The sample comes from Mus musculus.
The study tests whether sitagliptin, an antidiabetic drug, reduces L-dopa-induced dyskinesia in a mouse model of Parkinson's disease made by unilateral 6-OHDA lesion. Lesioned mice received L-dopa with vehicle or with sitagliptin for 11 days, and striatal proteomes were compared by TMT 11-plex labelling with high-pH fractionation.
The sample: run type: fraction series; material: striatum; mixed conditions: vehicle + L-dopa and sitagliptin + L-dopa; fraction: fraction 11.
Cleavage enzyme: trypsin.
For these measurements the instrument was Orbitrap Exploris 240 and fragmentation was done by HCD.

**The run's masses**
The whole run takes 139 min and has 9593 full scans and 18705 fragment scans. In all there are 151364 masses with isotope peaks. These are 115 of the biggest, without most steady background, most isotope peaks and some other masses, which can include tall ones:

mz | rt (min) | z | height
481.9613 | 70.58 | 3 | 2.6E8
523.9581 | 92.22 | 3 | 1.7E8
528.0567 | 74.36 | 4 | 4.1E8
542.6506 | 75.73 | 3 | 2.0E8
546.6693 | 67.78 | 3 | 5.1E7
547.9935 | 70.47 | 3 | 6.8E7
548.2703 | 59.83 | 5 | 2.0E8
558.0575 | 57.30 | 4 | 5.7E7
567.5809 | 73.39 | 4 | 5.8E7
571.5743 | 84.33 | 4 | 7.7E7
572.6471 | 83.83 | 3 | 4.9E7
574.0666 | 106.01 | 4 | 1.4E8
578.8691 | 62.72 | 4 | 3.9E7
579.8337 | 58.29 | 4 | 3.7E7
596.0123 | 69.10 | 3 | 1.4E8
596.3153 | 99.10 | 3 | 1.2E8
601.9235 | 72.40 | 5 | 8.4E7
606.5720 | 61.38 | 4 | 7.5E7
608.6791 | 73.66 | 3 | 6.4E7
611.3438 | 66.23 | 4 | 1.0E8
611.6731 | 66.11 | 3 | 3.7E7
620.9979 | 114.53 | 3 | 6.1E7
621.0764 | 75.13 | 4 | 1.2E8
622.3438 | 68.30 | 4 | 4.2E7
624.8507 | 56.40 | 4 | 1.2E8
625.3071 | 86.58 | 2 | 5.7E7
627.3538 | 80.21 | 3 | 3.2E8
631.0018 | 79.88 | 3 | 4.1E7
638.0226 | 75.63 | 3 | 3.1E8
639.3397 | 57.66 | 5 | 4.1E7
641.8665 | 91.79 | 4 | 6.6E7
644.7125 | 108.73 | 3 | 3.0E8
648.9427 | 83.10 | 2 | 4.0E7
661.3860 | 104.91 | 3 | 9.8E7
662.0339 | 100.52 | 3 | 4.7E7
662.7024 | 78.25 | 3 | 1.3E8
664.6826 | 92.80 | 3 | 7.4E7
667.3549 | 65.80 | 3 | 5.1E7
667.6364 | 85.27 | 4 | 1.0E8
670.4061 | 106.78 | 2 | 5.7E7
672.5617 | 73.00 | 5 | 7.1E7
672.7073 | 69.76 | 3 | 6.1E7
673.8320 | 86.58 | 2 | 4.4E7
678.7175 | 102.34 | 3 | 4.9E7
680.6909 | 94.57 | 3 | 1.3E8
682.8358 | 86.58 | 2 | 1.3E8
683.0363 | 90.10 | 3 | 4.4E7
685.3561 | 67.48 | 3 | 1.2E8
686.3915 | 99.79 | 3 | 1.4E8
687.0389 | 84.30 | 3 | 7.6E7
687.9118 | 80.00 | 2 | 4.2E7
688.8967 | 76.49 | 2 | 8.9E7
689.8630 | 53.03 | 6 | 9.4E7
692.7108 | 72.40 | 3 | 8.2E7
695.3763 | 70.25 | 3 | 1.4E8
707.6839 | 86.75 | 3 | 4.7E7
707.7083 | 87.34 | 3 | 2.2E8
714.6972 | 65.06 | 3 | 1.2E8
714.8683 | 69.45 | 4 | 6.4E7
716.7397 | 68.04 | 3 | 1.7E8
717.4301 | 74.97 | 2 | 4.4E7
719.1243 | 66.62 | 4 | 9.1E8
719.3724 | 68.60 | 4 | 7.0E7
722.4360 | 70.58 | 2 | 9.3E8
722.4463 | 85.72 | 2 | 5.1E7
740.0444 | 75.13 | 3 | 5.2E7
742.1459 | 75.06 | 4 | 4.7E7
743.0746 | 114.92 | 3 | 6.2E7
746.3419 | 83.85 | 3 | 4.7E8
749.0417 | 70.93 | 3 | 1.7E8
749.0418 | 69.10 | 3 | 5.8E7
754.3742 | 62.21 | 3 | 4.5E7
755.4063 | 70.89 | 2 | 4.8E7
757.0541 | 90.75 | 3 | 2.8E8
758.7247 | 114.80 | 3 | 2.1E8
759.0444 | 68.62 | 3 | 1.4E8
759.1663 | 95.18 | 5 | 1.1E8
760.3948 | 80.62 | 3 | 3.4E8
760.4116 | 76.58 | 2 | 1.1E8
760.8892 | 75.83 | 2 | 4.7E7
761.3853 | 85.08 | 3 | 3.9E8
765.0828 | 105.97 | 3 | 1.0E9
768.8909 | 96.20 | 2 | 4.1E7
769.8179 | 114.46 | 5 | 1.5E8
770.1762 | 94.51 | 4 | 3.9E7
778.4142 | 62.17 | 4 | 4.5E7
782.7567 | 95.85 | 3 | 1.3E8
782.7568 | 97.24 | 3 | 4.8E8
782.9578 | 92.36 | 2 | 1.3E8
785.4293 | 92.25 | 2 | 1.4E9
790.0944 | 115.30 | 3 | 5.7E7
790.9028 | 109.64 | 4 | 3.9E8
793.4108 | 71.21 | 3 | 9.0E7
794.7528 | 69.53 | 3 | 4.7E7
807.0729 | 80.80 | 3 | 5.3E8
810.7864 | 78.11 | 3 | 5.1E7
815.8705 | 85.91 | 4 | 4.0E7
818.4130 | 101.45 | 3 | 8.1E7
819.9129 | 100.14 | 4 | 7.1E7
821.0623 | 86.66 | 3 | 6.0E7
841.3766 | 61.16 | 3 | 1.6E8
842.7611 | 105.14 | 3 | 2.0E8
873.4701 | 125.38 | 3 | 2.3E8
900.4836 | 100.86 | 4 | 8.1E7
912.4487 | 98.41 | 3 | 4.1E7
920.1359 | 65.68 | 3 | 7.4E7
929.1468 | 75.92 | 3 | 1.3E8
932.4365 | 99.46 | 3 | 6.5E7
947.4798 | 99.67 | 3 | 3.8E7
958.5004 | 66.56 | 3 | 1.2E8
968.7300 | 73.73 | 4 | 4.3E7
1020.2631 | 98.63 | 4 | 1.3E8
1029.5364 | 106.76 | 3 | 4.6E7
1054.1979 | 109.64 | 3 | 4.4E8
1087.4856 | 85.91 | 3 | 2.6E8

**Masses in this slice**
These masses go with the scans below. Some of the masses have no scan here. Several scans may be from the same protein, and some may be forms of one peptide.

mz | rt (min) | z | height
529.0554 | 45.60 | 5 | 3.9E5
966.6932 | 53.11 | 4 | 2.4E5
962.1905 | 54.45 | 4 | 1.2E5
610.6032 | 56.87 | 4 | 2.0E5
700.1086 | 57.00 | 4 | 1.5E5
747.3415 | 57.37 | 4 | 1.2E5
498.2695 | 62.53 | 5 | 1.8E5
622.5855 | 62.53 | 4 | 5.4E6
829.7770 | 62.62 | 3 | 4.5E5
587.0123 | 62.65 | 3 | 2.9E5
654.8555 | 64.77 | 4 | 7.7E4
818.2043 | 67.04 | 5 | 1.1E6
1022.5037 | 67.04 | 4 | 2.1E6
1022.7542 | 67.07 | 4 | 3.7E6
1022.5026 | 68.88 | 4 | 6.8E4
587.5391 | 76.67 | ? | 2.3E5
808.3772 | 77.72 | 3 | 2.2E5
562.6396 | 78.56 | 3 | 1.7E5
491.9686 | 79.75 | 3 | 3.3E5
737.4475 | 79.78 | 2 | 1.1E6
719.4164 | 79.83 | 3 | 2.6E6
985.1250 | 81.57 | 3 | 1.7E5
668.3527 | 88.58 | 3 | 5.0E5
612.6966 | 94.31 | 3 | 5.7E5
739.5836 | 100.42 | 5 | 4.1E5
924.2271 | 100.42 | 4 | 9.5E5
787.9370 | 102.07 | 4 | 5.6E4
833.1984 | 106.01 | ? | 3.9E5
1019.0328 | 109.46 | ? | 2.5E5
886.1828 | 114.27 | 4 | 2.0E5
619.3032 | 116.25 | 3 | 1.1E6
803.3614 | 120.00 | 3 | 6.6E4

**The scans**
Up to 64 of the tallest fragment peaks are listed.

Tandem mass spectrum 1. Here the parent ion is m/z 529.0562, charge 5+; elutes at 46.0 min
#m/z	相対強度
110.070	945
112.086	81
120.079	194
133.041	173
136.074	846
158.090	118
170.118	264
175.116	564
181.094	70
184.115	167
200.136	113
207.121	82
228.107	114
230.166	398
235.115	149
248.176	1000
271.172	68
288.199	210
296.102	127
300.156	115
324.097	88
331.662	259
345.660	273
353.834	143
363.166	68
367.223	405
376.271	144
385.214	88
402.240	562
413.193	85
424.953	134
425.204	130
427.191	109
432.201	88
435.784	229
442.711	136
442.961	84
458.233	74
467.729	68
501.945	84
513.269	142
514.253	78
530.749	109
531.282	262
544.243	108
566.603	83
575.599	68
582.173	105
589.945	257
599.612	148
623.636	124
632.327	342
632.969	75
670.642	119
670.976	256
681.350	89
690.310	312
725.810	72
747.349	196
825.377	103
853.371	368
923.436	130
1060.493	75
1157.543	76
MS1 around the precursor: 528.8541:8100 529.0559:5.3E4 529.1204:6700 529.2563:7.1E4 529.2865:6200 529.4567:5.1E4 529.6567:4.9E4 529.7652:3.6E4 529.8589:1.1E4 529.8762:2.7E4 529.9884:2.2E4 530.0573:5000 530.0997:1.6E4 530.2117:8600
Best candidate: none found

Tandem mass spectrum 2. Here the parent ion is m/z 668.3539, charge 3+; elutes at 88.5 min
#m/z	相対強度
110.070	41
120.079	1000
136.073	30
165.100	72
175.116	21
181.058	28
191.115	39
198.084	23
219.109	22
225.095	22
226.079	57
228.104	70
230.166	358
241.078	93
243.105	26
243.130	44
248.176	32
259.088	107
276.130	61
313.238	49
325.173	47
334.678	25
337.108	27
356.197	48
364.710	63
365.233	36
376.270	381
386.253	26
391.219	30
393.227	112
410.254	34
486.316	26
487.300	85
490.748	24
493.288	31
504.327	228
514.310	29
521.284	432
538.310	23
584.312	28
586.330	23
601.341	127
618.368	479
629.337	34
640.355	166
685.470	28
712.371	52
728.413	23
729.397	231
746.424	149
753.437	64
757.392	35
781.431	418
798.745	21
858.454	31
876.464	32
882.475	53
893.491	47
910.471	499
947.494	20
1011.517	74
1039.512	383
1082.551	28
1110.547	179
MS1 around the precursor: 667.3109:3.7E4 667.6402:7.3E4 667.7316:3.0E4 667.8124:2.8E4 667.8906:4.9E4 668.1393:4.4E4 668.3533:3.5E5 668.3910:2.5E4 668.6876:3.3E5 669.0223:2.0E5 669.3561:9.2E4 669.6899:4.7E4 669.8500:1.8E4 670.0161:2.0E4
Best candidate: [+229.1629]-YQFIEEAFQNQK[+229.1629], 0.45 or [+229.1629]-YQFLEEAFQNQK[+229.1629], 0.45
Protein: Transcription intermediary factor 1-alpha (Trim24, Q64127) (or a close relative)
Ion assignments, assuming the first: immonium F at 120.079, immonium Y at 136.073, int AF-CO at 191.115, int AF at 219.109, whole tag at 230.166, int EE-H2O at 241.078, int QN at 243.105, int IE at 243.130, int EE at 259.088, int QF at 276.130, a1+ at 365.233, y1+ at 376.270, b1+ at 393.227, y2-H2O+ at 486.316, y2-NH3+ at 487.300, a2+ at 493.288, y2+ at 504.327, b2+ at 521.284, y3-NH3+ at 601.341, y3+ at 618.368, a3+ at 640.355, y4-H2O+ at 728.413, y4-NH3+ at 729.397, y4+ at 746.424, a4+ at 753.437, b4+ at 781.431, y5-NH3+ at 876.464, a5+ at 882.475, y5+ at 893.491, b5+ at 910.471, y6-NH3+ at 947.494, a6+ at 1011.517, b6+ at 1039.512, a7+ at 1082.551, b7+ at 1110.547

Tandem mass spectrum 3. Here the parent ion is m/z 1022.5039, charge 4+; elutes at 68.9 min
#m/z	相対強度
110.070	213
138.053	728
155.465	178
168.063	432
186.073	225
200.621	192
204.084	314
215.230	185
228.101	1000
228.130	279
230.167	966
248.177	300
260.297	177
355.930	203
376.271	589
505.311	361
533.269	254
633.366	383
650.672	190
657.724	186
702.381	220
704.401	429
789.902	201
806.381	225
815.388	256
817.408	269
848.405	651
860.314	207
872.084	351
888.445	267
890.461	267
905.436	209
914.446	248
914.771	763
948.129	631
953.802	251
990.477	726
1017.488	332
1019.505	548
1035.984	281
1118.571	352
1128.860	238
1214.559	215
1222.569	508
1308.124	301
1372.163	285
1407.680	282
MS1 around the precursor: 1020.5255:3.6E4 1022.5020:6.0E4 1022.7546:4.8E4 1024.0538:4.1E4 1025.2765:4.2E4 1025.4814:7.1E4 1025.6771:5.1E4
Best candidate: [+229.1629]-STDEQLEEQRRQEVEEVEVAQVQVEADAQEK[+229.1629], 0.90
Protein: Potassium channel tetramerisation domain containing 17 (Kctd17, E0CYQ0)
Ion assignments: whole tag at 230.167, y1+ at 376.271, y2+ at 505.311, b3+ at 533.269, y3+ at 633.366, y4+ at 704.401, b18+++ at 815.388, b19+++ at 848.405, b20+++ at 872.084, y6+ at 890.461, b21+++ at 914.771, b23+++ at 990.477, y7+ at 1019.505, y8+ at 1118.571, b18++ at 1222.569

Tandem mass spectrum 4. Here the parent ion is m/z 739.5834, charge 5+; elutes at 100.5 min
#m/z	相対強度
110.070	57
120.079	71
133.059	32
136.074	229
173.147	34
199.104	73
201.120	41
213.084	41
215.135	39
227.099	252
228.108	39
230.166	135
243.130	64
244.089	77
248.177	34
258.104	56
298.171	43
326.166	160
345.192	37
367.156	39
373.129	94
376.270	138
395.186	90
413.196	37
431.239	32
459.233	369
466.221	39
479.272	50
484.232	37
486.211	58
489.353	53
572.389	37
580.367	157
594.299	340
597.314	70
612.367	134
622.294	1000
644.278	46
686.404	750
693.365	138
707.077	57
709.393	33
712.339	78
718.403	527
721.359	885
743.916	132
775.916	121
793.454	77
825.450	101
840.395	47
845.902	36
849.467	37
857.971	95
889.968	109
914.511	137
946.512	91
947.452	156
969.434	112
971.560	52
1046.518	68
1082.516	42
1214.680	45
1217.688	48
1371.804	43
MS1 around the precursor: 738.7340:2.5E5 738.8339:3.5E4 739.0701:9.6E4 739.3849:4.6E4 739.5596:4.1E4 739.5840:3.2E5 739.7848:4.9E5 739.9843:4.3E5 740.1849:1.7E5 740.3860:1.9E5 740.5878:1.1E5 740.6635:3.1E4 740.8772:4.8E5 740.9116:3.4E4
Best candidate: [+229.1629]-DNYVPEVSALDQEIIEVDPDTK[+229.1629]EM[+15.9949]LK[+229.1629], 0.99
Protein: Small ribosomal subunit protein eS17 (Rps17, P63276)
Ion assignments: immonium Y at 136.074, int PE-CO at 199.104, int DP at 213.084, int EI-CO at 215.135, int PE at 227.099, whole tag at 230.166, int EI at 243.130, int DQ at 244.089, int QE at 258.104, int VPE at 326.166, b1+ at 345.192, int DQE at 373.129, y1+ at 376.270, int PEVS at 413.196, a2+ at 431.239, b2+ at 459.233, y8+++ at 479.272, int PEVSA at 484.232, int LDQE at 486.211, y2+ at 489.353, y3-CH4SO+ at 572.389, y6-CH4SO++ at 580.367, a3+ at 594.299, int PEVSAL at 597.314, y6++ at 612.367, b3+ at 622.294, y8-CH4SO++ at 686.404, a4+ at 693.365, y8-H2O++ at 709.393, y8++ at 718.403, b4+ at 721.359, y9-CH4SO++ at 743.916, y9++ at 775.916, y10-CH4SO++ at 793.454, y10++ at 825.450, y11-CH4SO++ at 857.971, y11++ at 889.968, y12-CH4SO++ at 914.511, y12++ at 946.512, b6+ at 947.452, b7+ at 1046.518, y8-CH4SO+ at 1371.804

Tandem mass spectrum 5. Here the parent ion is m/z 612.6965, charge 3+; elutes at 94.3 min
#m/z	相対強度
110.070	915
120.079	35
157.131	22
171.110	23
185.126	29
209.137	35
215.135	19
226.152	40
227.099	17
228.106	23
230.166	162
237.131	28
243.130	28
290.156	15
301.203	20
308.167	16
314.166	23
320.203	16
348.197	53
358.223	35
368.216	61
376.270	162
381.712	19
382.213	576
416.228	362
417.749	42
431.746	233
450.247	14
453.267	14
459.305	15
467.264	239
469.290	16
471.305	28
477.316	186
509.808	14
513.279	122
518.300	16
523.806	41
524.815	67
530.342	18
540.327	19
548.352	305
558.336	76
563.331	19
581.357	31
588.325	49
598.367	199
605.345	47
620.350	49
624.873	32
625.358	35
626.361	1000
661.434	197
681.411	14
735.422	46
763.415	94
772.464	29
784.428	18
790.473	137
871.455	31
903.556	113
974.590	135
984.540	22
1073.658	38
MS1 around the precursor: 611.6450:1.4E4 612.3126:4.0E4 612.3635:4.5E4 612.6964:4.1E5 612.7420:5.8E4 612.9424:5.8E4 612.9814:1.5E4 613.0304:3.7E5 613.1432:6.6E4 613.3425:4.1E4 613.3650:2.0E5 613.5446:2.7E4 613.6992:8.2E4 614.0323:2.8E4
Best candidate: [+229.1629]-ADPLHVALEIATK[+229.1629], 0.99
Protein: Rho GTPase-activating protein 39 (Arhgap39, P59281)
Ion assignments: immonium H at 110.070, int AL-CO at 157.131, int VA at 171.110, int AL at 185.126, int HV-CO at 209.137, int LE-CO at 215.135, whole tag at 230.166, int HV at 237.131, int LE at 243.130, b1+ at 301.203, int HVA at 308.167, int ALE at 314.166, int PLH at 348.197, y1+ at 376.270, b5++ at 382.213, b2+ at 416.228, b6++ at 431.746, y2-H2O+ at 459.305, b7++ at 467.264, y2+ at 477.316, b3+ at 513.279, int PLHVA at 518.300, b8++ at 523.806, y3-H2O+ at 530.342, y3+ at 548.352, b9++ at 588.325, a4+ at 598.367, b4+ at 626.361, y4+ at 661.434, a5+ at 735.422, b5+ at 763.415, y5-H2O+ at 772.464, y5+ at 790.473, y6+ at 903.556, y7+ at 974.590, y8+ at 1073.658

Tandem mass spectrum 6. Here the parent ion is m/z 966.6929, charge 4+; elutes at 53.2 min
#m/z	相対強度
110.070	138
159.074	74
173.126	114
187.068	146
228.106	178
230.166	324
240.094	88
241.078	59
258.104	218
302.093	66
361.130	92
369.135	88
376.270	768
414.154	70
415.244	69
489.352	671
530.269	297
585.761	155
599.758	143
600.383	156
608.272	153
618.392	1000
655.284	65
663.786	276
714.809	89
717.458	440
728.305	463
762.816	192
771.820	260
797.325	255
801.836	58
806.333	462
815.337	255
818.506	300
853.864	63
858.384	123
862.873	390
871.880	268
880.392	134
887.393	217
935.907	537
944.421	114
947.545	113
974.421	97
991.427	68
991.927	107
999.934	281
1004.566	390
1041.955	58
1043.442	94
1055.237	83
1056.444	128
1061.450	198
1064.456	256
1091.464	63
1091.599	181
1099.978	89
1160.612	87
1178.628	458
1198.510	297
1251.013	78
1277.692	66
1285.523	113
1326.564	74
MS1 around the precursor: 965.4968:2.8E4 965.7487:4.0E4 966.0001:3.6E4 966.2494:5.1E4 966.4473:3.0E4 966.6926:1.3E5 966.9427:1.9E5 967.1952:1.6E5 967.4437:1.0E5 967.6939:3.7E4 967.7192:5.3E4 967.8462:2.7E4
Best candidate: [+229.1629]-GQDNQDSSHQESSLQQEAGEDSVSSGETVELK[+229.1629], 0.99
Protein: Oxidation resistance protein 1 (Oxr1, Q4KMM3)
Ion assignments: immonium H at 110.070, int GE-CO at 159.074, int GE at 187.068, whole tag at 230.166, int QE-H2O at 240.094, int QE at 258.104, int GED at 302.093, int SSGE at 361.130, y1+ at 376.270, b2+ at 415.244, y2+ at 489.352, b3+ at 530.269, b9++ at 599.758, y3-H2O+ at 600.383, y3+ at 618.392, b10++ at 663.786, y4+ at 717.458, b11++ at 728.305, b12-H2O++ at 762.816, b12++ at 771.820, b13-H2O++ at 806.333, b13++ at 815.337, y5+ at 818.506, b14-H2O++ at 862.873, b14++ at 871.880, b6+ at 887.393, b15++ at 935.907, y6+ at 947.545, b7+ at 974.421, b16-NH3++ at 991.427, b16-NH3++ isotope at 991.927, b16++ at 999.934, y7+ at 1004.566, b8-H2O+ at 1043.442, b8+ at 1061.450, b17++ at 1064.456, b18-NH3++ at 1091.464, y8+ at 1091.599, b18++ at 1099.978, y9-H2O+ at 1160.612, y9+ at 1178.628, b9+ at 1198.510, y10+ at 1277.692, b22-NH3++ at 1285.523, b10+ at 1326.564

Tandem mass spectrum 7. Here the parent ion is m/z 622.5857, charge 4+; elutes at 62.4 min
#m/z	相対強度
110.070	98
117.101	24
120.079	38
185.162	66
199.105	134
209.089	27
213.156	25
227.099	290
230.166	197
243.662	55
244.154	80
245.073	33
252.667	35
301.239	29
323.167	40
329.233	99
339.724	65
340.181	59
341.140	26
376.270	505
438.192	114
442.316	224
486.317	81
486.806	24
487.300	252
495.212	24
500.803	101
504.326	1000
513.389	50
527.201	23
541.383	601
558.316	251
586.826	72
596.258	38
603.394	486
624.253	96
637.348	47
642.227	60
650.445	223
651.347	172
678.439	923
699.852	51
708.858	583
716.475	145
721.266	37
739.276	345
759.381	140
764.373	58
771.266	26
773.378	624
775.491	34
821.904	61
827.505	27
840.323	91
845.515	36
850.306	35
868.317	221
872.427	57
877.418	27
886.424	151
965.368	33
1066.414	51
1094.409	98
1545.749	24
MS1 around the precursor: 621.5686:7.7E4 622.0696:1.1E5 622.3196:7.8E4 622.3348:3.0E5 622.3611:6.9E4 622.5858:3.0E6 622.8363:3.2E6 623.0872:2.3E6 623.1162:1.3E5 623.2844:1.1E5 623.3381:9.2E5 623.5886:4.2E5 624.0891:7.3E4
Best candidate: [+229.1629]-VLVHPPQDGEDEPELVQK[+229.1629], 0.99
Protein: ATP-dependent Clp protease proteolytic subunit, mitochondrial (Clpp, O88696)
Ion assignments: immonium H at 110.070, int LV-CO at 185.162, int EP-CO at 199.105, int EP-H2O at 209.089, int LV at 213.156, int EP at 227.099, whole tag at 230.166, y2-NH3++ at 244.154, int ED at 245.073, y2++ at 252.667, a1+ at 301.239, int PPQ at 323.167, b1+ at 329.233, b4++ at 339.724, int PEL at 340.181, int PQD at 341.140, y1+ at 376.270, int PPQD at 438.192, b2+ at 442.316, y2-H2O+ at 486.317, y2-NH3+ at 487.300, int PPQDG at 495.212, b7++ at 500.803, y2+ at 504.326, a3+ at 513.389, int PQDGE at 527.201, b3+ at 541.383, b8++ at 558.316, b9++ at 586.826, y3+ at 603.394, int PPQDGE at 624.253, int PQDGED at 642.227, a4+ at 650.445, b10++ at 651.347, b4+ at 678.439, b11-H2O++ at 699.852, b11++ at 708.858, y4+ at 716.475, b12-H2O++ at 764.373, b12++ at 773.378, b5+ at 775.491, b13++ at 821.904, y5-H2O+ at 827.505, y5+ at 845.515, b14-H2O++ at 877.418, b14++ at 886.424, b12+ at 1545.749

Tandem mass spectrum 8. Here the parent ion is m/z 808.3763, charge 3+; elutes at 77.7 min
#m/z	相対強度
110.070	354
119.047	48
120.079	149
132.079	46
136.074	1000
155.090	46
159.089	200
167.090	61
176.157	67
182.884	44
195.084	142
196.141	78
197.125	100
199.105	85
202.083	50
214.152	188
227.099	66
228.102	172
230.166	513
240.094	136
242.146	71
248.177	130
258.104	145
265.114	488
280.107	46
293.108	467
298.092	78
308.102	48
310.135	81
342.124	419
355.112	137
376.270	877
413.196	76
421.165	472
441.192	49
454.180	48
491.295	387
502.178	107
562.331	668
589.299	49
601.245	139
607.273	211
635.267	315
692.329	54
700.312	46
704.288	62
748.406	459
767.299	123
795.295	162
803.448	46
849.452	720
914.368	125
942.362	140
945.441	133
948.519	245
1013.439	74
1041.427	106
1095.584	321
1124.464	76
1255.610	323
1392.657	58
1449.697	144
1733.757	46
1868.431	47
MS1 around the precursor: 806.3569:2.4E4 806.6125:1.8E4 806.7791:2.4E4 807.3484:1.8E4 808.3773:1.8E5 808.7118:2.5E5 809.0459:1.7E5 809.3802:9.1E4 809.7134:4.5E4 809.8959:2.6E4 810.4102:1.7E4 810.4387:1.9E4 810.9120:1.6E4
Best candidate: YEQLPEDVGHC[+57.0215]FVTWADK[+229.1629], 0.99
Protein: Triple functional domain protein (Trio, Q0KL02) (or a close relative)
Ion assignments: immonium H at 110.070, immonium F at 120.079, immonium Y at 136.074, immonium W at 159.089, int GH-CO at 167.090, int GH at 195.084, int PE-CO at 199.105, int QL-CO at 214.152, int PE at 227.099, whole tag at 230.166, int EQ-H2O at 240.094, int QL at 242.146, int EQ at 258.104, a2+ at 265.114, int C[+57.0215]F-CO at 280.107, b2+ at 293.108, int HC[+57.0215] at 298.092, int C[+57.0215]F at 308.102, int PED at 342.124, int GHC[+57.0215] at 355.112, y1+ at 376.270, b3+ at 421.165, int PEDV at 441.192, int VGHC[+57.0215] at 454.180, y2+ at 491.295, int GHC[+57.0215]F at 502.178, y3+ at 562.331, int PEDVGH at 635.267, y4+ at 748.406, y5+ at 849.452, y14++ at 945.441, y6+ at 948.519, b9-H2O+ at 1013.439, y7+ at 1095.584, y8+ at 1255.610, y10+ at 1449.697

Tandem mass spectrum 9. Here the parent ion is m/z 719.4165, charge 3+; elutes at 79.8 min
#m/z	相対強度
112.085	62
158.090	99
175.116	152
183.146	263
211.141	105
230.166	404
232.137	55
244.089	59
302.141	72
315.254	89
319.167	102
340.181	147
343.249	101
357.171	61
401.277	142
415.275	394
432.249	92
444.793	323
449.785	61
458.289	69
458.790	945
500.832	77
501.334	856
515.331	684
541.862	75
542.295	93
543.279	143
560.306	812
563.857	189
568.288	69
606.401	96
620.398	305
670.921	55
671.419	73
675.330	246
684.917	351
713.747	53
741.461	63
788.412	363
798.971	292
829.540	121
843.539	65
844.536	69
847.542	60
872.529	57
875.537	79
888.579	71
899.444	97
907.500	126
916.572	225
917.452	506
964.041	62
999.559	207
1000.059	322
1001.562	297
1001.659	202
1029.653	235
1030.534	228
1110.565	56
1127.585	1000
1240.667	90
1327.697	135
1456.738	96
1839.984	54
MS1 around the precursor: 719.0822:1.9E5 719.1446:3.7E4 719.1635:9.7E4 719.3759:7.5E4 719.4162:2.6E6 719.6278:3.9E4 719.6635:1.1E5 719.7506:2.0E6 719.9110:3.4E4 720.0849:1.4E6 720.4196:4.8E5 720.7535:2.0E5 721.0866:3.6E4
Best candidate: [+229.1629]-IK[+229.1629]ESLPIELDQLSGR, 0.99
Protein: Oxidation resistance protein 1 (Oxr1, Q4KMM3)
Ion assignments: immonium R-NH3 at 112.085, y1-NH3+ at 158.090, y1+ at 175.116, int LP-CO at 183.146, int LP at 211.141, whole tag at 230.166, y2+ at 232.137, int DQ at 244.089, y3-NH3+ at 302.141, a1+ at 315.254, y3+ at 319.167, int PIE at 340.181, b1+ at 343.249, int LDQ at 357.171, b3++ at 415.275, y4+ at 432.249, b4-H2O++ at 449.785, b4++ at 458.790, b5++ at 515.331, y5-H2O+ at 542.295, y5-NH3+ at 543.279, y5+ at 560.306, b6++ at 563.857, int PIELD at 568.288, b7++ at 620.398, y6+ at 675.330, b8++ at 684.917, parent-NH3+++ at 713.747, b9++ at 741.461, y7+ at 788.412, b10++ at 798.971, b3+ at 829.540, a4+ at 888.579, y8-H2O+ at 899.444, y14++ at 907.500, b4+ at 916.572, y8+ at 917.452, a5+ at 1001.659, b5+ at 1029.653, y9+ at 1030.534, y10-NH3+ at 1110.565, y10+ at 1127.585, y11+ at 1240.667, y12+ at 1327.697, y13+ at 1456.738

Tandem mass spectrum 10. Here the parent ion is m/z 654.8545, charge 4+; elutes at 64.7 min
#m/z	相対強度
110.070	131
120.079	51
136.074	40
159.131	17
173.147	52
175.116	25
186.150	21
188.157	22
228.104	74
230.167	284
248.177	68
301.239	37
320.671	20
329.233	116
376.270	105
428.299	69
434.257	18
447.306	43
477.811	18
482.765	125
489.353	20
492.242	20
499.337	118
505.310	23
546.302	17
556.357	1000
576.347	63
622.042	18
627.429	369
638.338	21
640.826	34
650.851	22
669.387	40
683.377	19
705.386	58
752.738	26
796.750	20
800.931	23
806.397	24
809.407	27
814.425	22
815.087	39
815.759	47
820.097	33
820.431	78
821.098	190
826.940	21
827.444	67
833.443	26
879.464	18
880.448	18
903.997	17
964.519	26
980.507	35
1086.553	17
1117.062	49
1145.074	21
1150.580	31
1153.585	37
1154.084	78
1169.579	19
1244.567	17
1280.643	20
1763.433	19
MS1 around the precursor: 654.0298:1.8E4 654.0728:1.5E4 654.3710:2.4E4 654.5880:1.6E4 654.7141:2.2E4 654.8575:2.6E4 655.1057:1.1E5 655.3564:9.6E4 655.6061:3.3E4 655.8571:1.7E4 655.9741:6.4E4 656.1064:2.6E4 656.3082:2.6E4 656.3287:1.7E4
Best candidate: [+229.1629]-MMK[+229.1629]DWEK[+229.1629]FQEEAK[+229.1629], 0.99
Protein: Threonine--tRNA ligase 2, cytoplasmic (Tars3, Q8BLY2)
Ion assignments: immonium F at 120.079, whole tag at 230.167, y1+ at 376.270, y2+ at 447.306, b4++ at 482.765, b2+ at 492.242, b7+++ at 546.302, y3+ at 576.347, y7++ at 669.387, y4+ at 705.386, y12+++ at 752.738, y9++ at 826.940, y5+ at 833.443, b4+ at 964.519, y6+ at 980.507

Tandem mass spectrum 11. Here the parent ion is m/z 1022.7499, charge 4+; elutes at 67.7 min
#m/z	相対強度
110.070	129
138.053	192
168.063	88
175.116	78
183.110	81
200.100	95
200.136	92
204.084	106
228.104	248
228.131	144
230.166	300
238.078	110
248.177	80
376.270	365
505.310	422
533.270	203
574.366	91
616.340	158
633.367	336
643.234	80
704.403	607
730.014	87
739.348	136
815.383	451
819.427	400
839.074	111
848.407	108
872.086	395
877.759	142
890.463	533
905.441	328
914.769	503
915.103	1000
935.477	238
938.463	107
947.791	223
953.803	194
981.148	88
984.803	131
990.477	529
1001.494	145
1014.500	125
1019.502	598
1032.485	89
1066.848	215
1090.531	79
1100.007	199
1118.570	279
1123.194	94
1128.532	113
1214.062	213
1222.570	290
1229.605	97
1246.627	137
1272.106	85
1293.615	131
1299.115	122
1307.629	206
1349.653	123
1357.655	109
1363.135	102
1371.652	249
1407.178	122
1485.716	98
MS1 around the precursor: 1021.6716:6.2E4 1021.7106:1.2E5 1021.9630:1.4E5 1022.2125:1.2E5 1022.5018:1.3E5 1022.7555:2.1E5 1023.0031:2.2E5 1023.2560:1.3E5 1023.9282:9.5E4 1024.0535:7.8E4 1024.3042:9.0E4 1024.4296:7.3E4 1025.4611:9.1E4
Best candidate: [+229.1629]-STDEQLEEQRRQEVEEVEVAQVQVEADAQEK[+229.1629] via the M+1 peak, 0.80 or [+229.1629]-STDEQLEEQRRQEVEEVEVAQVQ[+0.9840]VEADAQEK[+229.1629], 0.05
Protein: Potassium channel tetramerisation domain containing 17 (Kctd17, E0CYQ0)
Ion assignments, assuming the first: int AQ at 200.100, int QV-CO at 200.136, int QV at 228.131, whole tag at 230.166, y1+ at 376.270, y2+ at 505.310, b3+ at 533.270, y3-NH3+ at 616.340, y3+ at 633.367, y4+ at 704.403, b16+++ at 739.348, b18+++ at 815.383, y5+ at 819.427, b19+++ at 848.407, b20+++ at 872.086, y6+ at 890.463, b21+++ at 914.769, b21+++ isotope at 915.103, b22+++ at 947.791, b23+++ at 990.477, y7-H2O+ at 1001.494, y7+ at 1019.502, b7+ at 1032.485, b16-NH3++ at 1100.007, y8+ at 1118.570, b27+++ at 1128.532, b18-NH3++ at 1214.062, b18++ at 1222.570, y9-NH3+ at 1229.605, y9+ at 1246.627, b19++ at 1272.106, b20-NH3++ at 1299.115, b20++ at 1307.629, b21-NH3++ at 1363.135, b21++ at 1371.652

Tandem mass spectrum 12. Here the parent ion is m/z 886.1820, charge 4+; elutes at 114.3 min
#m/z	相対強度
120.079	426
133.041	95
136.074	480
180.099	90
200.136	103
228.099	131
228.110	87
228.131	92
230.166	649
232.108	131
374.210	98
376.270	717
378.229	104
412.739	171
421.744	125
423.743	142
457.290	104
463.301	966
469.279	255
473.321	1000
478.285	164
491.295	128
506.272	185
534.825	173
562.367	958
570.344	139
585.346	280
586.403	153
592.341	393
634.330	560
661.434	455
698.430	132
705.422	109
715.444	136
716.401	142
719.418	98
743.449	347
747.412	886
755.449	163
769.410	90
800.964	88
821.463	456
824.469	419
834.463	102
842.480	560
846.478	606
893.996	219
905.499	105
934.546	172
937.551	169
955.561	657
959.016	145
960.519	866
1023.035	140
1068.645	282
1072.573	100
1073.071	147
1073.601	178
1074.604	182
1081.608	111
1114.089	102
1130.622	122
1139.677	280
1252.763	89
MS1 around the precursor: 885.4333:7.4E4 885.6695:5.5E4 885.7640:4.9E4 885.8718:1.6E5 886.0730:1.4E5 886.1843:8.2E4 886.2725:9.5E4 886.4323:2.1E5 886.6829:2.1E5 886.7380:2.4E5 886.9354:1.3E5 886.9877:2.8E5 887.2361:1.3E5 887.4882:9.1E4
Best candidate: [+229.1629]-FEQLVNIGSSYNYGSEDQAEFLC[+57.0215]VVSK[+229.1629], 0.99
Protein: Potassium channel tetramerisation domain containing 17 (Kctd17, E0CYQ0)
Ion assignments: immonium F at 120.079, immonium C(cam) at 133.041, immonium Y at 136.074, int NI-CO at 200.136, int NI at 228.131, whole tag at 230.166, y1+ at 376.270, y2+ at 463.301, b2+ at 506.272, y3+ at 562.367, b3+ at 634.330, y4+ at 661.434, a4+ at 719.418, b4+ at 747.412, y5+ at 821.463, b5+ at 846.478, y6+ at 934.546, b6+ at 960.519, b7+ at 1073.601, b7+ isotope at 1074.604, y7+ at 1081.608, b8+ at 1130.622

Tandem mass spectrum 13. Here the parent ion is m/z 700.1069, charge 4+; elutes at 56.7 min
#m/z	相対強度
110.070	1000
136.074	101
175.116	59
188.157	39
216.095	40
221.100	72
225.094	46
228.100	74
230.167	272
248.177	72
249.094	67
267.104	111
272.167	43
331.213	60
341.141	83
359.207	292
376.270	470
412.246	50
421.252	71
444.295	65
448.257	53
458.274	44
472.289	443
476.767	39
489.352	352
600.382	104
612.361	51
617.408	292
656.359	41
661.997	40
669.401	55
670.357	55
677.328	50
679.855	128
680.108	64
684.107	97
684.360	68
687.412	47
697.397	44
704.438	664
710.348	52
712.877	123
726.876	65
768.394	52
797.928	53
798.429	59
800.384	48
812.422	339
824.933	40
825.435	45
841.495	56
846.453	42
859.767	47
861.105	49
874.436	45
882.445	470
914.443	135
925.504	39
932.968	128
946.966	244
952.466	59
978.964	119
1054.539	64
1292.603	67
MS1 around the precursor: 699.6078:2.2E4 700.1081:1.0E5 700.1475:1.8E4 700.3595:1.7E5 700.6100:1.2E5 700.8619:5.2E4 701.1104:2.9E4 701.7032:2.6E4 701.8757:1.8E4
Best candidate: [+229.1629]-ELPQDLEGARNM[+15.9949]IDEHSQLK[+229.1629], 0.99
Protein: Triple functional domain protein (Trio, Q0KL02)
Ion assignments: immonium H at 110.070, int SQ at 216.095, int HS at 225.094, whole tag at 230.167, int EH-H2O at 249.094, int EH at 267.104, a1+ at 331.213, int PQD at 341.141, b1+ at 359.207, y1+ at 376.270, y5-H2O++ at 412.246, y5++ at 421.252, a2+ at 444.295, b2+ at 472.289, y6-H2O++ at 476.767, y2+ at 489.352, y3-NH3+ at 600.382, y3+ at 617.408, a4+ at 669.401, parent-CH4SO++++ at 684.107, parent-CH4SO++++ isotope at 684.360, y4-NH3+ at 687.412, b4+ at 697.397, y4+ at 704.438, b11++ at 726.876, b12++ at 800.384, b5+ at 812.422, y5+ at 841.495, b14++ at 914.443, b6+ at 925.504, b15++ at 978.964, b7+ at 1054.539

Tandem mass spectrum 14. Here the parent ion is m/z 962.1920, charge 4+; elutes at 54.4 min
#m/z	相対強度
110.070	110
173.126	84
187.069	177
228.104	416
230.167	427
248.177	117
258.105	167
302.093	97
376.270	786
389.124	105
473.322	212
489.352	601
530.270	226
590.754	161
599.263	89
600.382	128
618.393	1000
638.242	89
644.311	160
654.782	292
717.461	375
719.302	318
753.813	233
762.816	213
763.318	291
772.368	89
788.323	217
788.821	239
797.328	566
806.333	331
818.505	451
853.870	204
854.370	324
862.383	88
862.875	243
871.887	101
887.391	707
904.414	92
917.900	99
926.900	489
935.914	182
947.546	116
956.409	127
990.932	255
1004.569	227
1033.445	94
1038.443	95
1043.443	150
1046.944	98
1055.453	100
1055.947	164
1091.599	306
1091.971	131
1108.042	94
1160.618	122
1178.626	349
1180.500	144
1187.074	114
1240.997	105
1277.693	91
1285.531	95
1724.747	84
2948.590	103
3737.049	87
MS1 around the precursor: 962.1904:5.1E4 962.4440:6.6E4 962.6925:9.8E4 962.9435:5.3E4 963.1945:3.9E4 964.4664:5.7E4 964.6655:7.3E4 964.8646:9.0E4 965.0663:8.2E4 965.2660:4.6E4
Best candidate: unknown

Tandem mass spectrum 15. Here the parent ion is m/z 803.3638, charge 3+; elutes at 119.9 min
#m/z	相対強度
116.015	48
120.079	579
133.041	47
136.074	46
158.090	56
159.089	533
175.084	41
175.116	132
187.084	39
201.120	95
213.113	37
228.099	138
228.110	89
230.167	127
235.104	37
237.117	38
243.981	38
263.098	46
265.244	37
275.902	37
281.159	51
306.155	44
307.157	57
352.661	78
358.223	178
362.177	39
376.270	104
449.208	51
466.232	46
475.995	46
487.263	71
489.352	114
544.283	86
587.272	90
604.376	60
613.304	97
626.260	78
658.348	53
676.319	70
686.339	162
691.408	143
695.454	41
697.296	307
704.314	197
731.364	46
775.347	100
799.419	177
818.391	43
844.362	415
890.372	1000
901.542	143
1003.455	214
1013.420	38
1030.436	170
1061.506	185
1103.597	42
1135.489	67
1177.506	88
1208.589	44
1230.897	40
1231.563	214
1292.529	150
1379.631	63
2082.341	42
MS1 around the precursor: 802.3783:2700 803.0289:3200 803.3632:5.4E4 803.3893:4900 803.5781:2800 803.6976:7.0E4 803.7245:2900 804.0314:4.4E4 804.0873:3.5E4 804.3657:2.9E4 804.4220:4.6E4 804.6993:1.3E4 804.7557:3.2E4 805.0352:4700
Best candidate: [+229.1629]-QEGC[+57.0215]ADLLDFWFAC[+57.0215]SGFR, 0.99
Protein: Axin-1 (Axin1, O35625)
Ion assignments: immonium F at 120.079, immonium C(cam) at 133.041, y1-NH3+ at 158.090, immonium W at 159.089, y1+ at 175.116, whole tag at 230.167, int DF-CO at 235.104, int DF at 263.098, b1+ at 358.223, y3-NH3+ at 362.177, y4-NH3+ at 449.208, y4+ at 466.232, b2+ at 487.263, b3+ at 544.283, y5+ at 626.260, a4+ at 676.319, y6+ at 697.296, b4+ at 704.314, b5+ at 775.347, y7+ at 844.362, b6+ at 890.372, b7+ at 1003.455, y8-NH3+ at 1013.420, y8+ at 1030.436, y9+ at 1177.506, b9+ at 1231.563, y10+ at 1292.529

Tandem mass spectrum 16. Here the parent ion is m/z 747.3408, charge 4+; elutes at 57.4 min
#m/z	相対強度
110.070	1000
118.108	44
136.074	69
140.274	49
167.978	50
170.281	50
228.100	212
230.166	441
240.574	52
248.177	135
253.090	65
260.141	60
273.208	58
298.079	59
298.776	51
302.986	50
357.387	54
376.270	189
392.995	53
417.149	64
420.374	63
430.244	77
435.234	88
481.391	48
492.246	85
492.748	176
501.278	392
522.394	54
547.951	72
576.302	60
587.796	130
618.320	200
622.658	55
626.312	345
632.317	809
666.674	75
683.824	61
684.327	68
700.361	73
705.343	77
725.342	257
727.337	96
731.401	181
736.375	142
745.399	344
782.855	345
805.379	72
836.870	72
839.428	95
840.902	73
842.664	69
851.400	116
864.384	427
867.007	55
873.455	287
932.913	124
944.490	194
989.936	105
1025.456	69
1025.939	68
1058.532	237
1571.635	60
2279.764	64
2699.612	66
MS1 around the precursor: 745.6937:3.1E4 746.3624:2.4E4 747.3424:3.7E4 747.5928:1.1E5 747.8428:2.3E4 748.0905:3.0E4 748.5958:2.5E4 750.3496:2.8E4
Best candidate: [+229.1629]-AEAMLQANHYDM[+15.9949]DMIRDC[+57.0215]AEK[+229.1629], 0.98
Protein: Triple functional domain protein (Trio, Q0KL02)
Ion assignments: immonium H at 110.070, immonium Y at 136.074, whole tag at 230.166, a1+ at 273.208, y1+ at 376.270, b2+ at 430.244, b3+ at 501.278, y8++ at 626.312, b4+ at 632.317, y9++ at 683.824, y9++ isotope at 684.327, y4+ at 736.375, b5+ at 745.399, y5+ at 851.400, b6+ at 873.455, b7+ at 944.490, b8+ at 1058.532

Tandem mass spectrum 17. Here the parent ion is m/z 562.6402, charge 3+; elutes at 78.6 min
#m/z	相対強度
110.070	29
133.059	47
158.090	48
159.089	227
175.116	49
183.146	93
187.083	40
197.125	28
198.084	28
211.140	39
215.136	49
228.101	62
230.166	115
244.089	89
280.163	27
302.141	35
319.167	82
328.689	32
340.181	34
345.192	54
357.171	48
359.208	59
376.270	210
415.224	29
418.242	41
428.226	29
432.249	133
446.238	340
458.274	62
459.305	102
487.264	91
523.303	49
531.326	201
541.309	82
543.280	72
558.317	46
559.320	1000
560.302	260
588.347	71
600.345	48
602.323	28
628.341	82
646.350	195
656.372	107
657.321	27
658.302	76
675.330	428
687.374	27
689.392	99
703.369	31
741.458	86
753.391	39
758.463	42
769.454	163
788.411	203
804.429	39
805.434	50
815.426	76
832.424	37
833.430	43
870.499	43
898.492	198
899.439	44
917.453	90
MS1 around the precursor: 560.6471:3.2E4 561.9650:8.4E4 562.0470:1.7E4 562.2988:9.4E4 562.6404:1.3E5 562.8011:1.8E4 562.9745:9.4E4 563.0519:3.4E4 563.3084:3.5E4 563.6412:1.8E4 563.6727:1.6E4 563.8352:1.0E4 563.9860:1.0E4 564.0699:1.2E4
Relative to scan 9, this peptide measures about 470.33 Da lighter. Recurring here: that scan's y1+, y3+, y4+, y5+, y6+, y7+ and y8+. Moved by the same mass: scan 9's b3+ to 359.208 (b1+ here), b4+ to 446.238 (b2+ here), b5+ to 559.320 (b3+ here).
Best candidate: [+229.1629]-ESLPIELDQLSGR, 0.99
Protein: Oxidation resistance protein 1 (Oxr1, Q4KMM3)
Ion assignments: y1-NH3+ at 158.090, y1+ at 175.116, int LP-CO at 183.146, int LP at 211.140, whole tag at 230.166, int DQ at 244.089, y3-NH3+ at 302.141, y3+ at 319.167, int PIE at 340.181, int LDQ at 357.171, b1+ at 359.208, y4-NH3+ at 415.224, a2+ at 418.242, b2-H2O+ at 428.226, y4+ at 432.249, b2+ at 446.238, a3+ at 531.326, b3-H2O+ at 541.309, y5-NH3+ at 543.280, b3+ at 559.320, y5+ at 560.302, b4+ at 656.372, y6-H2O+ at 657.321, y6-NH3+ at 658.302, y6+ at 675.330, a5+ at 741.458, b5+ at 769.454, y7+ at 788.411, a6+ at 870.499, b6+ at 898.492, y8-H2O+ at 899.439, y8+ at 917.453

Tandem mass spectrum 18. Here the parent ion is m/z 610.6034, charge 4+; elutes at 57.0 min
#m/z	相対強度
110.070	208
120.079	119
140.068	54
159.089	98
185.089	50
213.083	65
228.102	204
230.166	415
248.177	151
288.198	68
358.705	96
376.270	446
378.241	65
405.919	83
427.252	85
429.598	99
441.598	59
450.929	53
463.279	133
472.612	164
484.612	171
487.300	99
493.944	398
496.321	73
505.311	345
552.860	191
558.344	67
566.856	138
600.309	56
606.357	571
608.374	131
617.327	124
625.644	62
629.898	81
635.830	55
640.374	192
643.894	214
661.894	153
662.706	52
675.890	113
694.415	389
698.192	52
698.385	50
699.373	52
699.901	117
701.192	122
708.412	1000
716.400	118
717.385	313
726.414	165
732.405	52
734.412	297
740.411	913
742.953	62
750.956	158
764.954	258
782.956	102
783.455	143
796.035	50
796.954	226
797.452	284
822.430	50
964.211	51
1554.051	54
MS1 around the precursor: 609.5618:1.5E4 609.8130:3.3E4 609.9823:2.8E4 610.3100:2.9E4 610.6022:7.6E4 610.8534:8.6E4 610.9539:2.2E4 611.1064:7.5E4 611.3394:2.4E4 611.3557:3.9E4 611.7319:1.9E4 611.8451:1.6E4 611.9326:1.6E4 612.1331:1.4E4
Best candidate: [+229.1629]-RK[+229.1629]EFIM[+15.9949]AELIQTEK[+229.1629], 0.99
Protein: Triple functional domain protein (Trio, Q0KL02)
Ion assignments: immonium F at 120.079, whole tag at 230.166, y4-H2O++ at 358.705, y1+ at 376.270, b5+++ at 378.241, b6+++ at 427.252, b7+++ at 450.929, y2-H2O+ at 487.300, b8+++ at 493.944, y2+ at 505.311, b5-NH3++ at 558.344, b5++ at 566.856, y3+ at 606.357, b6++ at 640.374, b7++ at 675.890, y4-H2O+ at 716.400, y4-NH3+ at 717.385, y4+ at 734.412, b8++ at 740.411, b9++ at 796.954, b9++ isotope at 797.452

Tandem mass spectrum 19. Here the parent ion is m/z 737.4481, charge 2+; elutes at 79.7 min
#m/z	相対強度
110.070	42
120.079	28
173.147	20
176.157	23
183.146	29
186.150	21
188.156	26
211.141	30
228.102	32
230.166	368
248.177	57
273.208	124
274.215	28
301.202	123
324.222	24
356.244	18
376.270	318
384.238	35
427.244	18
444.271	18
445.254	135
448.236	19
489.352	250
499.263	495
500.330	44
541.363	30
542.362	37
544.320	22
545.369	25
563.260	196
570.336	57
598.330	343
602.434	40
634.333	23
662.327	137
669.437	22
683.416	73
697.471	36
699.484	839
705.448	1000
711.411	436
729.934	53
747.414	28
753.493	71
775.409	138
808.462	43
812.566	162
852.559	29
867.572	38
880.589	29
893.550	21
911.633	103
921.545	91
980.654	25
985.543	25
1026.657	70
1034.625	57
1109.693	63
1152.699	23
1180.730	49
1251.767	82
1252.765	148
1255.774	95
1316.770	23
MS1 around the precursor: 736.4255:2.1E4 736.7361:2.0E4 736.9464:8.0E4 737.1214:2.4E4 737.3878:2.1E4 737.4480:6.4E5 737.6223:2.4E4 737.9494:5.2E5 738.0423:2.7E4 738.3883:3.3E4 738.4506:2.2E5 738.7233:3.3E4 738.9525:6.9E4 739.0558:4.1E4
Best candidate: [+229.1629]-AM[+15.9949]DVLPILK[+229.1629], 0.99
Protein: Triple functional domain protein (Trio, Q0KL02)
Ion assignments: whole tag at 230.166, a1+ at 273.208, b1+ at 301.202, int LPI at 324.222, y1+ at 376.270, b2-CH4SO+ at 384.238, b2+ at 448.236, y2+ at 489.352, b3-CH4SO+ at 499.263, b3+ at 563.260, b4-CH4SO+ at 598.330, y3+ at 602.434, a4+ at 634.333, b4+ at 662.327, y4+ at 699.484, parent-CH4SO++ at 705.448, b5-CH4SO+ at 711.411, a5+ at 747.414, b5+ at 775.409, b6-CH4SO+ at 808.462, y5+ at 812.566, y6+ at 911.633, b7-CH4SO+ at 921.545, b7+ at 985.543, y7+ at 1026.657, b8-CH4SO+ at 1034.625, y8-CH4SO+ at 1109.693

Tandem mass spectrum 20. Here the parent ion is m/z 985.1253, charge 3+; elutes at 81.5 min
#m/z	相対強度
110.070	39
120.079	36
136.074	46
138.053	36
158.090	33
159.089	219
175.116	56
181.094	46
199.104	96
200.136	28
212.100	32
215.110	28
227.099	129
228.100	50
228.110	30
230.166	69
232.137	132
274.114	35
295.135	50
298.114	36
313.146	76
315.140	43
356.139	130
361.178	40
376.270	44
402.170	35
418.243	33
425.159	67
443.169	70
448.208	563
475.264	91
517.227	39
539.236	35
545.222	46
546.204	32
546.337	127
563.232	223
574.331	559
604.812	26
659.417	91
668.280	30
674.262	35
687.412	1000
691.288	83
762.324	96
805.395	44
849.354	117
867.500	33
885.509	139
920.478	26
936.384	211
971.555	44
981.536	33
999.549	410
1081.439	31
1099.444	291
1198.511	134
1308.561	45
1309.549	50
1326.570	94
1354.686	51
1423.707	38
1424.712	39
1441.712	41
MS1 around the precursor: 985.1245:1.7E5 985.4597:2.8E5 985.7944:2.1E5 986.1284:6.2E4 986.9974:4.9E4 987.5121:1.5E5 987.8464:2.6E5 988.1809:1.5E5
Best candidate: [+229.1629]-STGVLPTNPEESWQVYSSAQDSEGR, 0.99
Protein: Noelin (Olfm1, O88998)
Ion assignments: immonium Y at 136.074, y1-NH3+ at 158.090, immonium W at 159.089, y1+ at 175.116, y3++ at 181.094, int PT at 199.104, int NP at 212.100, y2-NH3+ at 215.110, int PE at 227.099, int PE isotope at 228.100, whole tag at 230.166, y2+ at 232.137, int SW at 274.114, int PTN-H2O at 295.135, int PTN at 313.146, int WQ at 315.140, int PEE at 356.139, y3+ at 361.178, int SWQ at 402.170, b2+ at 418.243, int PEES at 443.169, y4+ at 448.208, b3+ at 475.264, int PTNPE at 539.236, y5-H2O+ at 545.222, y5-NH3+ at 546.204, a4+ at 546.337, y5+ at 563.232, b4+ at 574.331, a5+ at 659.417, int PTNPEE at 668.280, y6-NH3+ at 674.262, b5+ at 687.412, y6+ at 691.288, y7+ at 762.324, y8+ at 849.354, b7-H2O+ at 867.500, b7+ at 885.509, y9+ at 936.384, a8+ at 971.555, b8-H2O+ at 981.536, b8+ at 999.549, y10-H2O+ at 1081.439, y10+ at 1099.444, y11+ at 1198.511, y12-H2O+ at 1308.561, y12-NH3+ at 1309.549, y12+ at 1326.570, b11+ at 1354.686, b12-H2O+ at 1423.707, b12-H2O+ isotope at 1424.712, b12+ at 1441.712

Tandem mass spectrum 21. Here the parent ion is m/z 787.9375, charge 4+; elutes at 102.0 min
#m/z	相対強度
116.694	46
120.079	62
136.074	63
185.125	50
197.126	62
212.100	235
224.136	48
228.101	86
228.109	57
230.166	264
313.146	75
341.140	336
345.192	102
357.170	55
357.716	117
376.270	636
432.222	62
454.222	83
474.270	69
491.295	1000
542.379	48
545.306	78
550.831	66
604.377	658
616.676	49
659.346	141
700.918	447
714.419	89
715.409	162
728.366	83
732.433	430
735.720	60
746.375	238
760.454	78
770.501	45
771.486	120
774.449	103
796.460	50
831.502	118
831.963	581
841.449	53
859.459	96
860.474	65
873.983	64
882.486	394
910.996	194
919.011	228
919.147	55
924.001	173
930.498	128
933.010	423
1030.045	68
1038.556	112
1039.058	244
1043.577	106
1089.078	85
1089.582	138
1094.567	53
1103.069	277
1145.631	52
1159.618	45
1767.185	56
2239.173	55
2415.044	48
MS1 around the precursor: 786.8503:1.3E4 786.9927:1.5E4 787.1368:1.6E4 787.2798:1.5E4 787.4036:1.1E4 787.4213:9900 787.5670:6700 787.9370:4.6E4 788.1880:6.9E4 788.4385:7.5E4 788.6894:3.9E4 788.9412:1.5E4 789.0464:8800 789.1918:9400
Best candidate: [+229.1629]-DSLNSIALK[+229.1629]FDTTPNELVQLN[+0.9840]K[+229.1629], 0.99
Protein: Oxidation resistance protein 1 (Oxr1, Q4KMM3)
Ion assignments: immonium F at 120.079, int IA at 185.125, int PN at 212.100, whole tag at 230.166, int TPN at 313.146, int PNE at 341.140, b1+ at 345.192, int NEL at 357.170, y1+ at 376.270, b2+ at 432.222, int PNEL at 454.222, y2-NH3+ at 474.270, y2+ at 491.295, int ALK[+229.1629] at 542.379, b3+ at 545.306, y3+ at 604.377, b4+ at 659.346, b9++ at 700.918, y4-H2O+ at 714.419, y4-NH3+ at 715.409, b5-H2O+ at 728.366, y4+ at 732.433, b5+ at 746.375, b10++ at 774.449, y5+ at 831.502, b11++ at 831.963, b6-H2O+ at 841.449, b6+ at 859.459, b12++ at 882.486, b13-H2O++ at 924.001, b7+ at 930.498, b13++ at 933.010, b15-NH3++ at 1030.045, b15++ at 1038.556, b15++ isotope at 1039.058, b8+ at 1043.577, b16-NH3++ at 1094.567, b16++ at 1103.069, y16++ at 1145.631, b17++ at 1159.618

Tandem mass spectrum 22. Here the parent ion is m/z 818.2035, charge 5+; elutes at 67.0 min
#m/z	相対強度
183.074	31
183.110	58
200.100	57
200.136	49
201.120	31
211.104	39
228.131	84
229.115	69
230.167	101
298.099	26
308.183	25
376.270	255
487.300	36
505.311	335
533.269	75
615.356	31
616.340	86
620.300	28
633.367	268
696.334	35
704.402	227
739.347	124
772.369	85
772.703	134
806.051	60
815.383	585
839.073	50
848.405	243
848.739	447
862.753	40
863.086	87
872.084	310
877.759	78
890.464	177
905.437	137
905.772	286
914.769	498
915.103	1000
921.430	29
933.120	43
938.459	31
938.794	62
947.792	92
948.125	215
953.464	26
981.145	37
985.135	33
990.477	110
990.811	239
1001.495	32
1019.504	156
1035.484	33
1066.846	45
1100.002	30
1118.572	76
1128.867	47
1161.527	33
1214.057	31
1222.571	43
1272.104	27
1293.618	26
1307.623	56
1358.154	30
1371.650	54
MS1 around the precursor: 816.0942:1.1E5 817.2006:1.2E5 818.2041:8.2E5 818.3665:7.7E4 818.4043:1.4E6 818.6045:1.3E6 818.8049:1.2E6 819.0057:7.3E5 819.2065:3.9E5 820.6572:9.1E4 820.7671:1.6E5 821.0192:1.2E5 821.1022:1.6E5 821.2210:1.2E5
The same neutral mass as scan 3, at another charge, but 2 min earlier. Shared peaks include that scan's b23+++, y1+, y2+, y3+, y4+, y6+, y7+ and y8+.
Best candidate: [+229.1629]-STDEQLEEQRRQEVEEVEVAQVQVEADAQEK[+229.1629], 0.99
Protein: Potassium channel tetramerisation domain containing 17 (Kctd17, E0CYQ0)
Ion assignments: int AQ at 200.100, int QV-CO at 200.136, int EV-CO at 201.120, int EV-H2O at 211.104, int QV at 228.131, int EV at 229.115, whole tag at 230.167, y3-H2O++ at 308.183, y1+ at 376.270, y2-H2O+ at 487.300, y2+ at 505.311, b3+ at 533.269, y3-H2O+ at 615.356, y3-NH3+ at 616.340, b13+++ at 620.300, y3+ at 633.367, b15+++ at 696.334, y4+ at 704.402, b16+++ at 739.347, b17+++ at 772.369, b17+++ isotope at 772.703, b18+++ at 815.383, b19+++ at 848.405, b19+++ isotope at 848.739, b20+++ at 872.084, y6+ at 890.464, b21+++ at 914.769, b21+++ isotope at 915.103, b13-NH3++ at 921.430, b22+++ at 947.792, b22+++ isotope at 948.125, b23+++ at 990.477, b23+++ isotope at 990.811, y7-H2O+ at 1001.495, y7+ at 1019.504, b15-NH3++ at 1035.484, b16-NH3++ at 1100.002, y8+ at 1118.572, b8+ at 1161.527, b18-NH3++ at 1214.057, b18++ at 1222.571, b19++ at 1272.104, b20++ at 1307.623, b21++ at 1371.650

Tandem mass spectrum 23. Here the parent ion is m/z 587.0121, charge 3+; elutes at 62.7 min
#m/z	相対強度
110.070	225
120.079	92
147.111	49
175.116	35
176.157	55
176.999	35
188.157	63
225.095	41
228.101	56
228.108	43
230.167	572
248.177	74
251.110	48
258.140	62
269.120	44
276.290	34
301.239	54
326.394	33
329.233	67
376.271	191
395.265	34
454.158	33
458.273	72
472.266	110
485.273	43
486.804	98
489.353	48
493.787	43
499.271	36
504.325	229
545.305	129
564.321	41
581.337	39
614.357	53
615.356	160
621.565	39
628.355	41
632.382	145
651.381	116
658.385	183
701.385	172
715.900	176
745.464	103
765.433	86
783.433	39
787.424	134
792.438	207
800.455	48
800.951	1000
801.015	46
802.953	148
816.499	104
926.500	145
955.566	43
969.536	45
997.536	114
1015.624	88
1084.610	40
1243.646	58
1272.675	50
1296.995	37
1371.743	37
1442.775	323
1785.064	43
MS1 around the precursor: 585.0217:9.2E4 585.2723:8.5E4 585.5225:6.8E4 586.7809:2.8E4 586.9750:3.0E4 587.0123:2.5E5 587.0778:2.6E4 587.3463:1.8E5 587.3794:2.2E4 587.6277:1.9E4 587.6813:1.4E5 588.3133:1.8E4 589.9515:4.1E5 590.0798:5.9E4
Best candidate: [+229.1629]-VESLERALQQK[+229.1629], 0.99
Protein: Transforming acidic coiled-coil-containing protein 1 (Tacc1, Q6Y685)
Ion assignments: whole tag at 230.167, a1+ at 301.239, b1+ at 329.233, y1+ at 376.271, b2+ at 458.273, b6++ at 472.266, y6++ at 486.804, b7-NH3++ at 499.271, y2+ at 504.325, b3+ at 545.305, b8++ at 564.321, parent-NH3+++ at 581.337, y3-NH3+ at 615.356, b9++ at 628.355, y3+ at 632.382, y9++ at 651.381, b4+ at 658.385, y10++ at 715.900, y4+ at 745.464, b5+ at 787.424, y5+ at 816.499, b6-NH3+ at 926.500, y6-NH3+ at 955.566, b7-NH3+ at 997.536, y7-NH3+ at 1084.610

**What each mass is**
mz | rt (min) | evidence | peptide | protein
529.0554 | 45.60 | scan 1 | no label | -
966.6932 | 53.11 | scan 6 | [+229.1629]-GQDNQDSSHQESSLQQEAGEDSVSSGETVELK[+229.1629] | Oxr1
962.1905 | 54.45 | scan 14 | no label | -
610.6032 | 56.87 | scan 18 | [+229.1629]-RK[+229.1629]EFIM[+15.9949]AELIQTEK[+229.1629] | Trio
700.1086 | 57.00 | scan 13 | [+229.1629]-ELPQDLEGARNM[+15.9949]IDEHSQLK[+229.1629] | Trio
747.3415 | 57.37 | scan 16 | [+229.1629]-AEAMLQANHYDM[+15.9949]DMIRDC[+57.0215]AEK[+229.1629] | Trio
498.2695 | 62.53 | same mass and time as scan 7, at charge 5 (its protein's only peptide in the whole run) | [+229.1629]-VLVHPPQDGEDEPELVQK[+229.1629] | Clpp (rests on one peptide)
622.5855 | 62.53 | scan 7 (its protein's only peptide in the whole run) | [+229.1629]-VLVHPPQDGEDEPELVQK[+229.1629] | Clpp (rests on one peptide)
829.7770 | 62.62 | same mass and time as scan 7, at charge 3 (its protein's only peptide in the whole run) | [+229.1629]-VLVHPPQDGEDEPELVQK[+229.1629] | Clpp (rests on one peptide)
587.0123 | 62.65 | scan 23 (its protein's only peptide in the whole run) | [+229.1629]-VESLERALQQK[+229.1629] | Tacc1 (rests on one peptide)
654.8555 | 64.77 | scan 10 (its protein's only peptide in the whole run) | [+229.1629]-MMK[+229.1629]DWEK[+229.1629]FQEEAK[+229.1629] | Tars3 (rests on one peptide)
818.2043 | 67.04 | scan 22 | [+229.1629]-STDEQLEEQRRQEVEEVEVAQVQVEADAQEK[+229.1629] | Kctd17
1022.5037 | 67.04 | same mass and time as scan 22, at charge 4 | [+229.1629]-STDEQLEEQRRQEVEEVEVAQVQVEADAQEK[+229.1629] | Kctd17
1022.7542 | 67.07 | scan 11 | [+229.1629]-STDEQLEEQRRQEVEEVEVAQVQVEADAQEK[+229.1629] via the M+1 peak (uncertain) | Kctd17
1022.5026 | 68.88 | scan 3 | [+229.1629]-STDEQLEEQRRQEVEEVEVAQVQVEADAQEK[+229.1629] | Kctd17
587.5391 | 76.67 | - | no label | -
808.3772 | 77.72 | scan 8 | YEQLPEDVGHC[+57.0215]FVTWADK[+229.1629] | Trio (or a close relative)
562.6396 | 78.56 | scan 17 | [+229.1629]-ESLPIELDQLSGR | Oxr1
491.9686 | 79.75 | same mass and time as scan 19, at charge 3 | [+229.1629]-AM[+15.9949]DVLPILK[+229.1629] | Trio
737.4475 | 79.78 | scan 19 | [+229.1629]-AM[+15.9949]DVLPILK[+229.1629] | Trio
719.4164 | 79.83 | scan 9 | [+229.1629]-IK[+229.1629]ESLPIELDQLSGR | Oxr1
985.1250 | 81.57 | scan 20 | [+229.1629]-STGVLPTNPEESWQVYSSAQDSEGR | Olfm1
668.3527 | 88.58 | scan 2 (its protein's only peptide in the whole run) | [+229.1629]-YQFIEEAFQNQK[+229.1629] (I or L uncertain) | Trim24 (or a close relative) (rests on one peptide)
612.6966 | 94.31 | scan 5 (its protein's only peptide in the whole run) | [+229.1629]-ADPLHVALEIATK[+229.1629] | Arhgap39 (rests on one peptide)
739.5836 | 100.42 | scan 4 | [+229.1629]-DNYVPEVSALDQEIIEVDPDTK[+229.1629]EM[+15.9949]LK[+229.1629] | Rps17
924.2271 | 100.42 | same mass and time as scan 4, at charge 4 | [+229.1629]-DNYVPEVSALDQEIIEVDPDTK[+229.1629]EM[+15.9949]LK[+229.1629] | Rps17
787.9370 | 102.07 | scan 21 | [+229.1629]-DSLNSIALK[+229.1629]FDTTPNELVQLN[+0.9840]K[+229.1629] | Oxr1
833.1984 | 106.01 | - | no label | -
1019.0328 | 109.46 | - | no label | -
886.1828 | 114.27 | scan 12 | [+229.1629]-FEQLVNIGSSYNYGSEDQAEFLC[+57.0215]VVSK[+229.1629] | Kctd17
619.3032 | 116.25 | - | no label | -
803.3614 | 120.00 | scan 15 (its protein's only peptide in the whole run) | [+229.1629]-QEGC[+57.0215]ADLLDFWFAC[+57.0215]SGFR | Axin1 (rests on one peptide)

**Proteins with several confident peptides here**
- Scans 3, 11, 12 and 22: 2 peptides of Potassium channel tetramerisation domain containing 17 (Kctd17, E0CYQ0). These scans cover residues 160-186 and 205-235 of its 289 residues.
- Scans 6, 9, 17 and 21: 4 peptides of Oxidation resistance protein 1 (Oxr1, Q4KMM3). These scans cover residues 106-127, 282-296 and 439-470 of its 866 residues.
- Scans 8, 13, 16, 18 and 19: 5 peptides of Triple functional domain protein (Trio, Q0KL02). These scans cover residues 62-70, 245-264, 971-991, 1292-1305 and 1362-1379 of its 3102 residues. 1 of the peptides could also come from a close relative.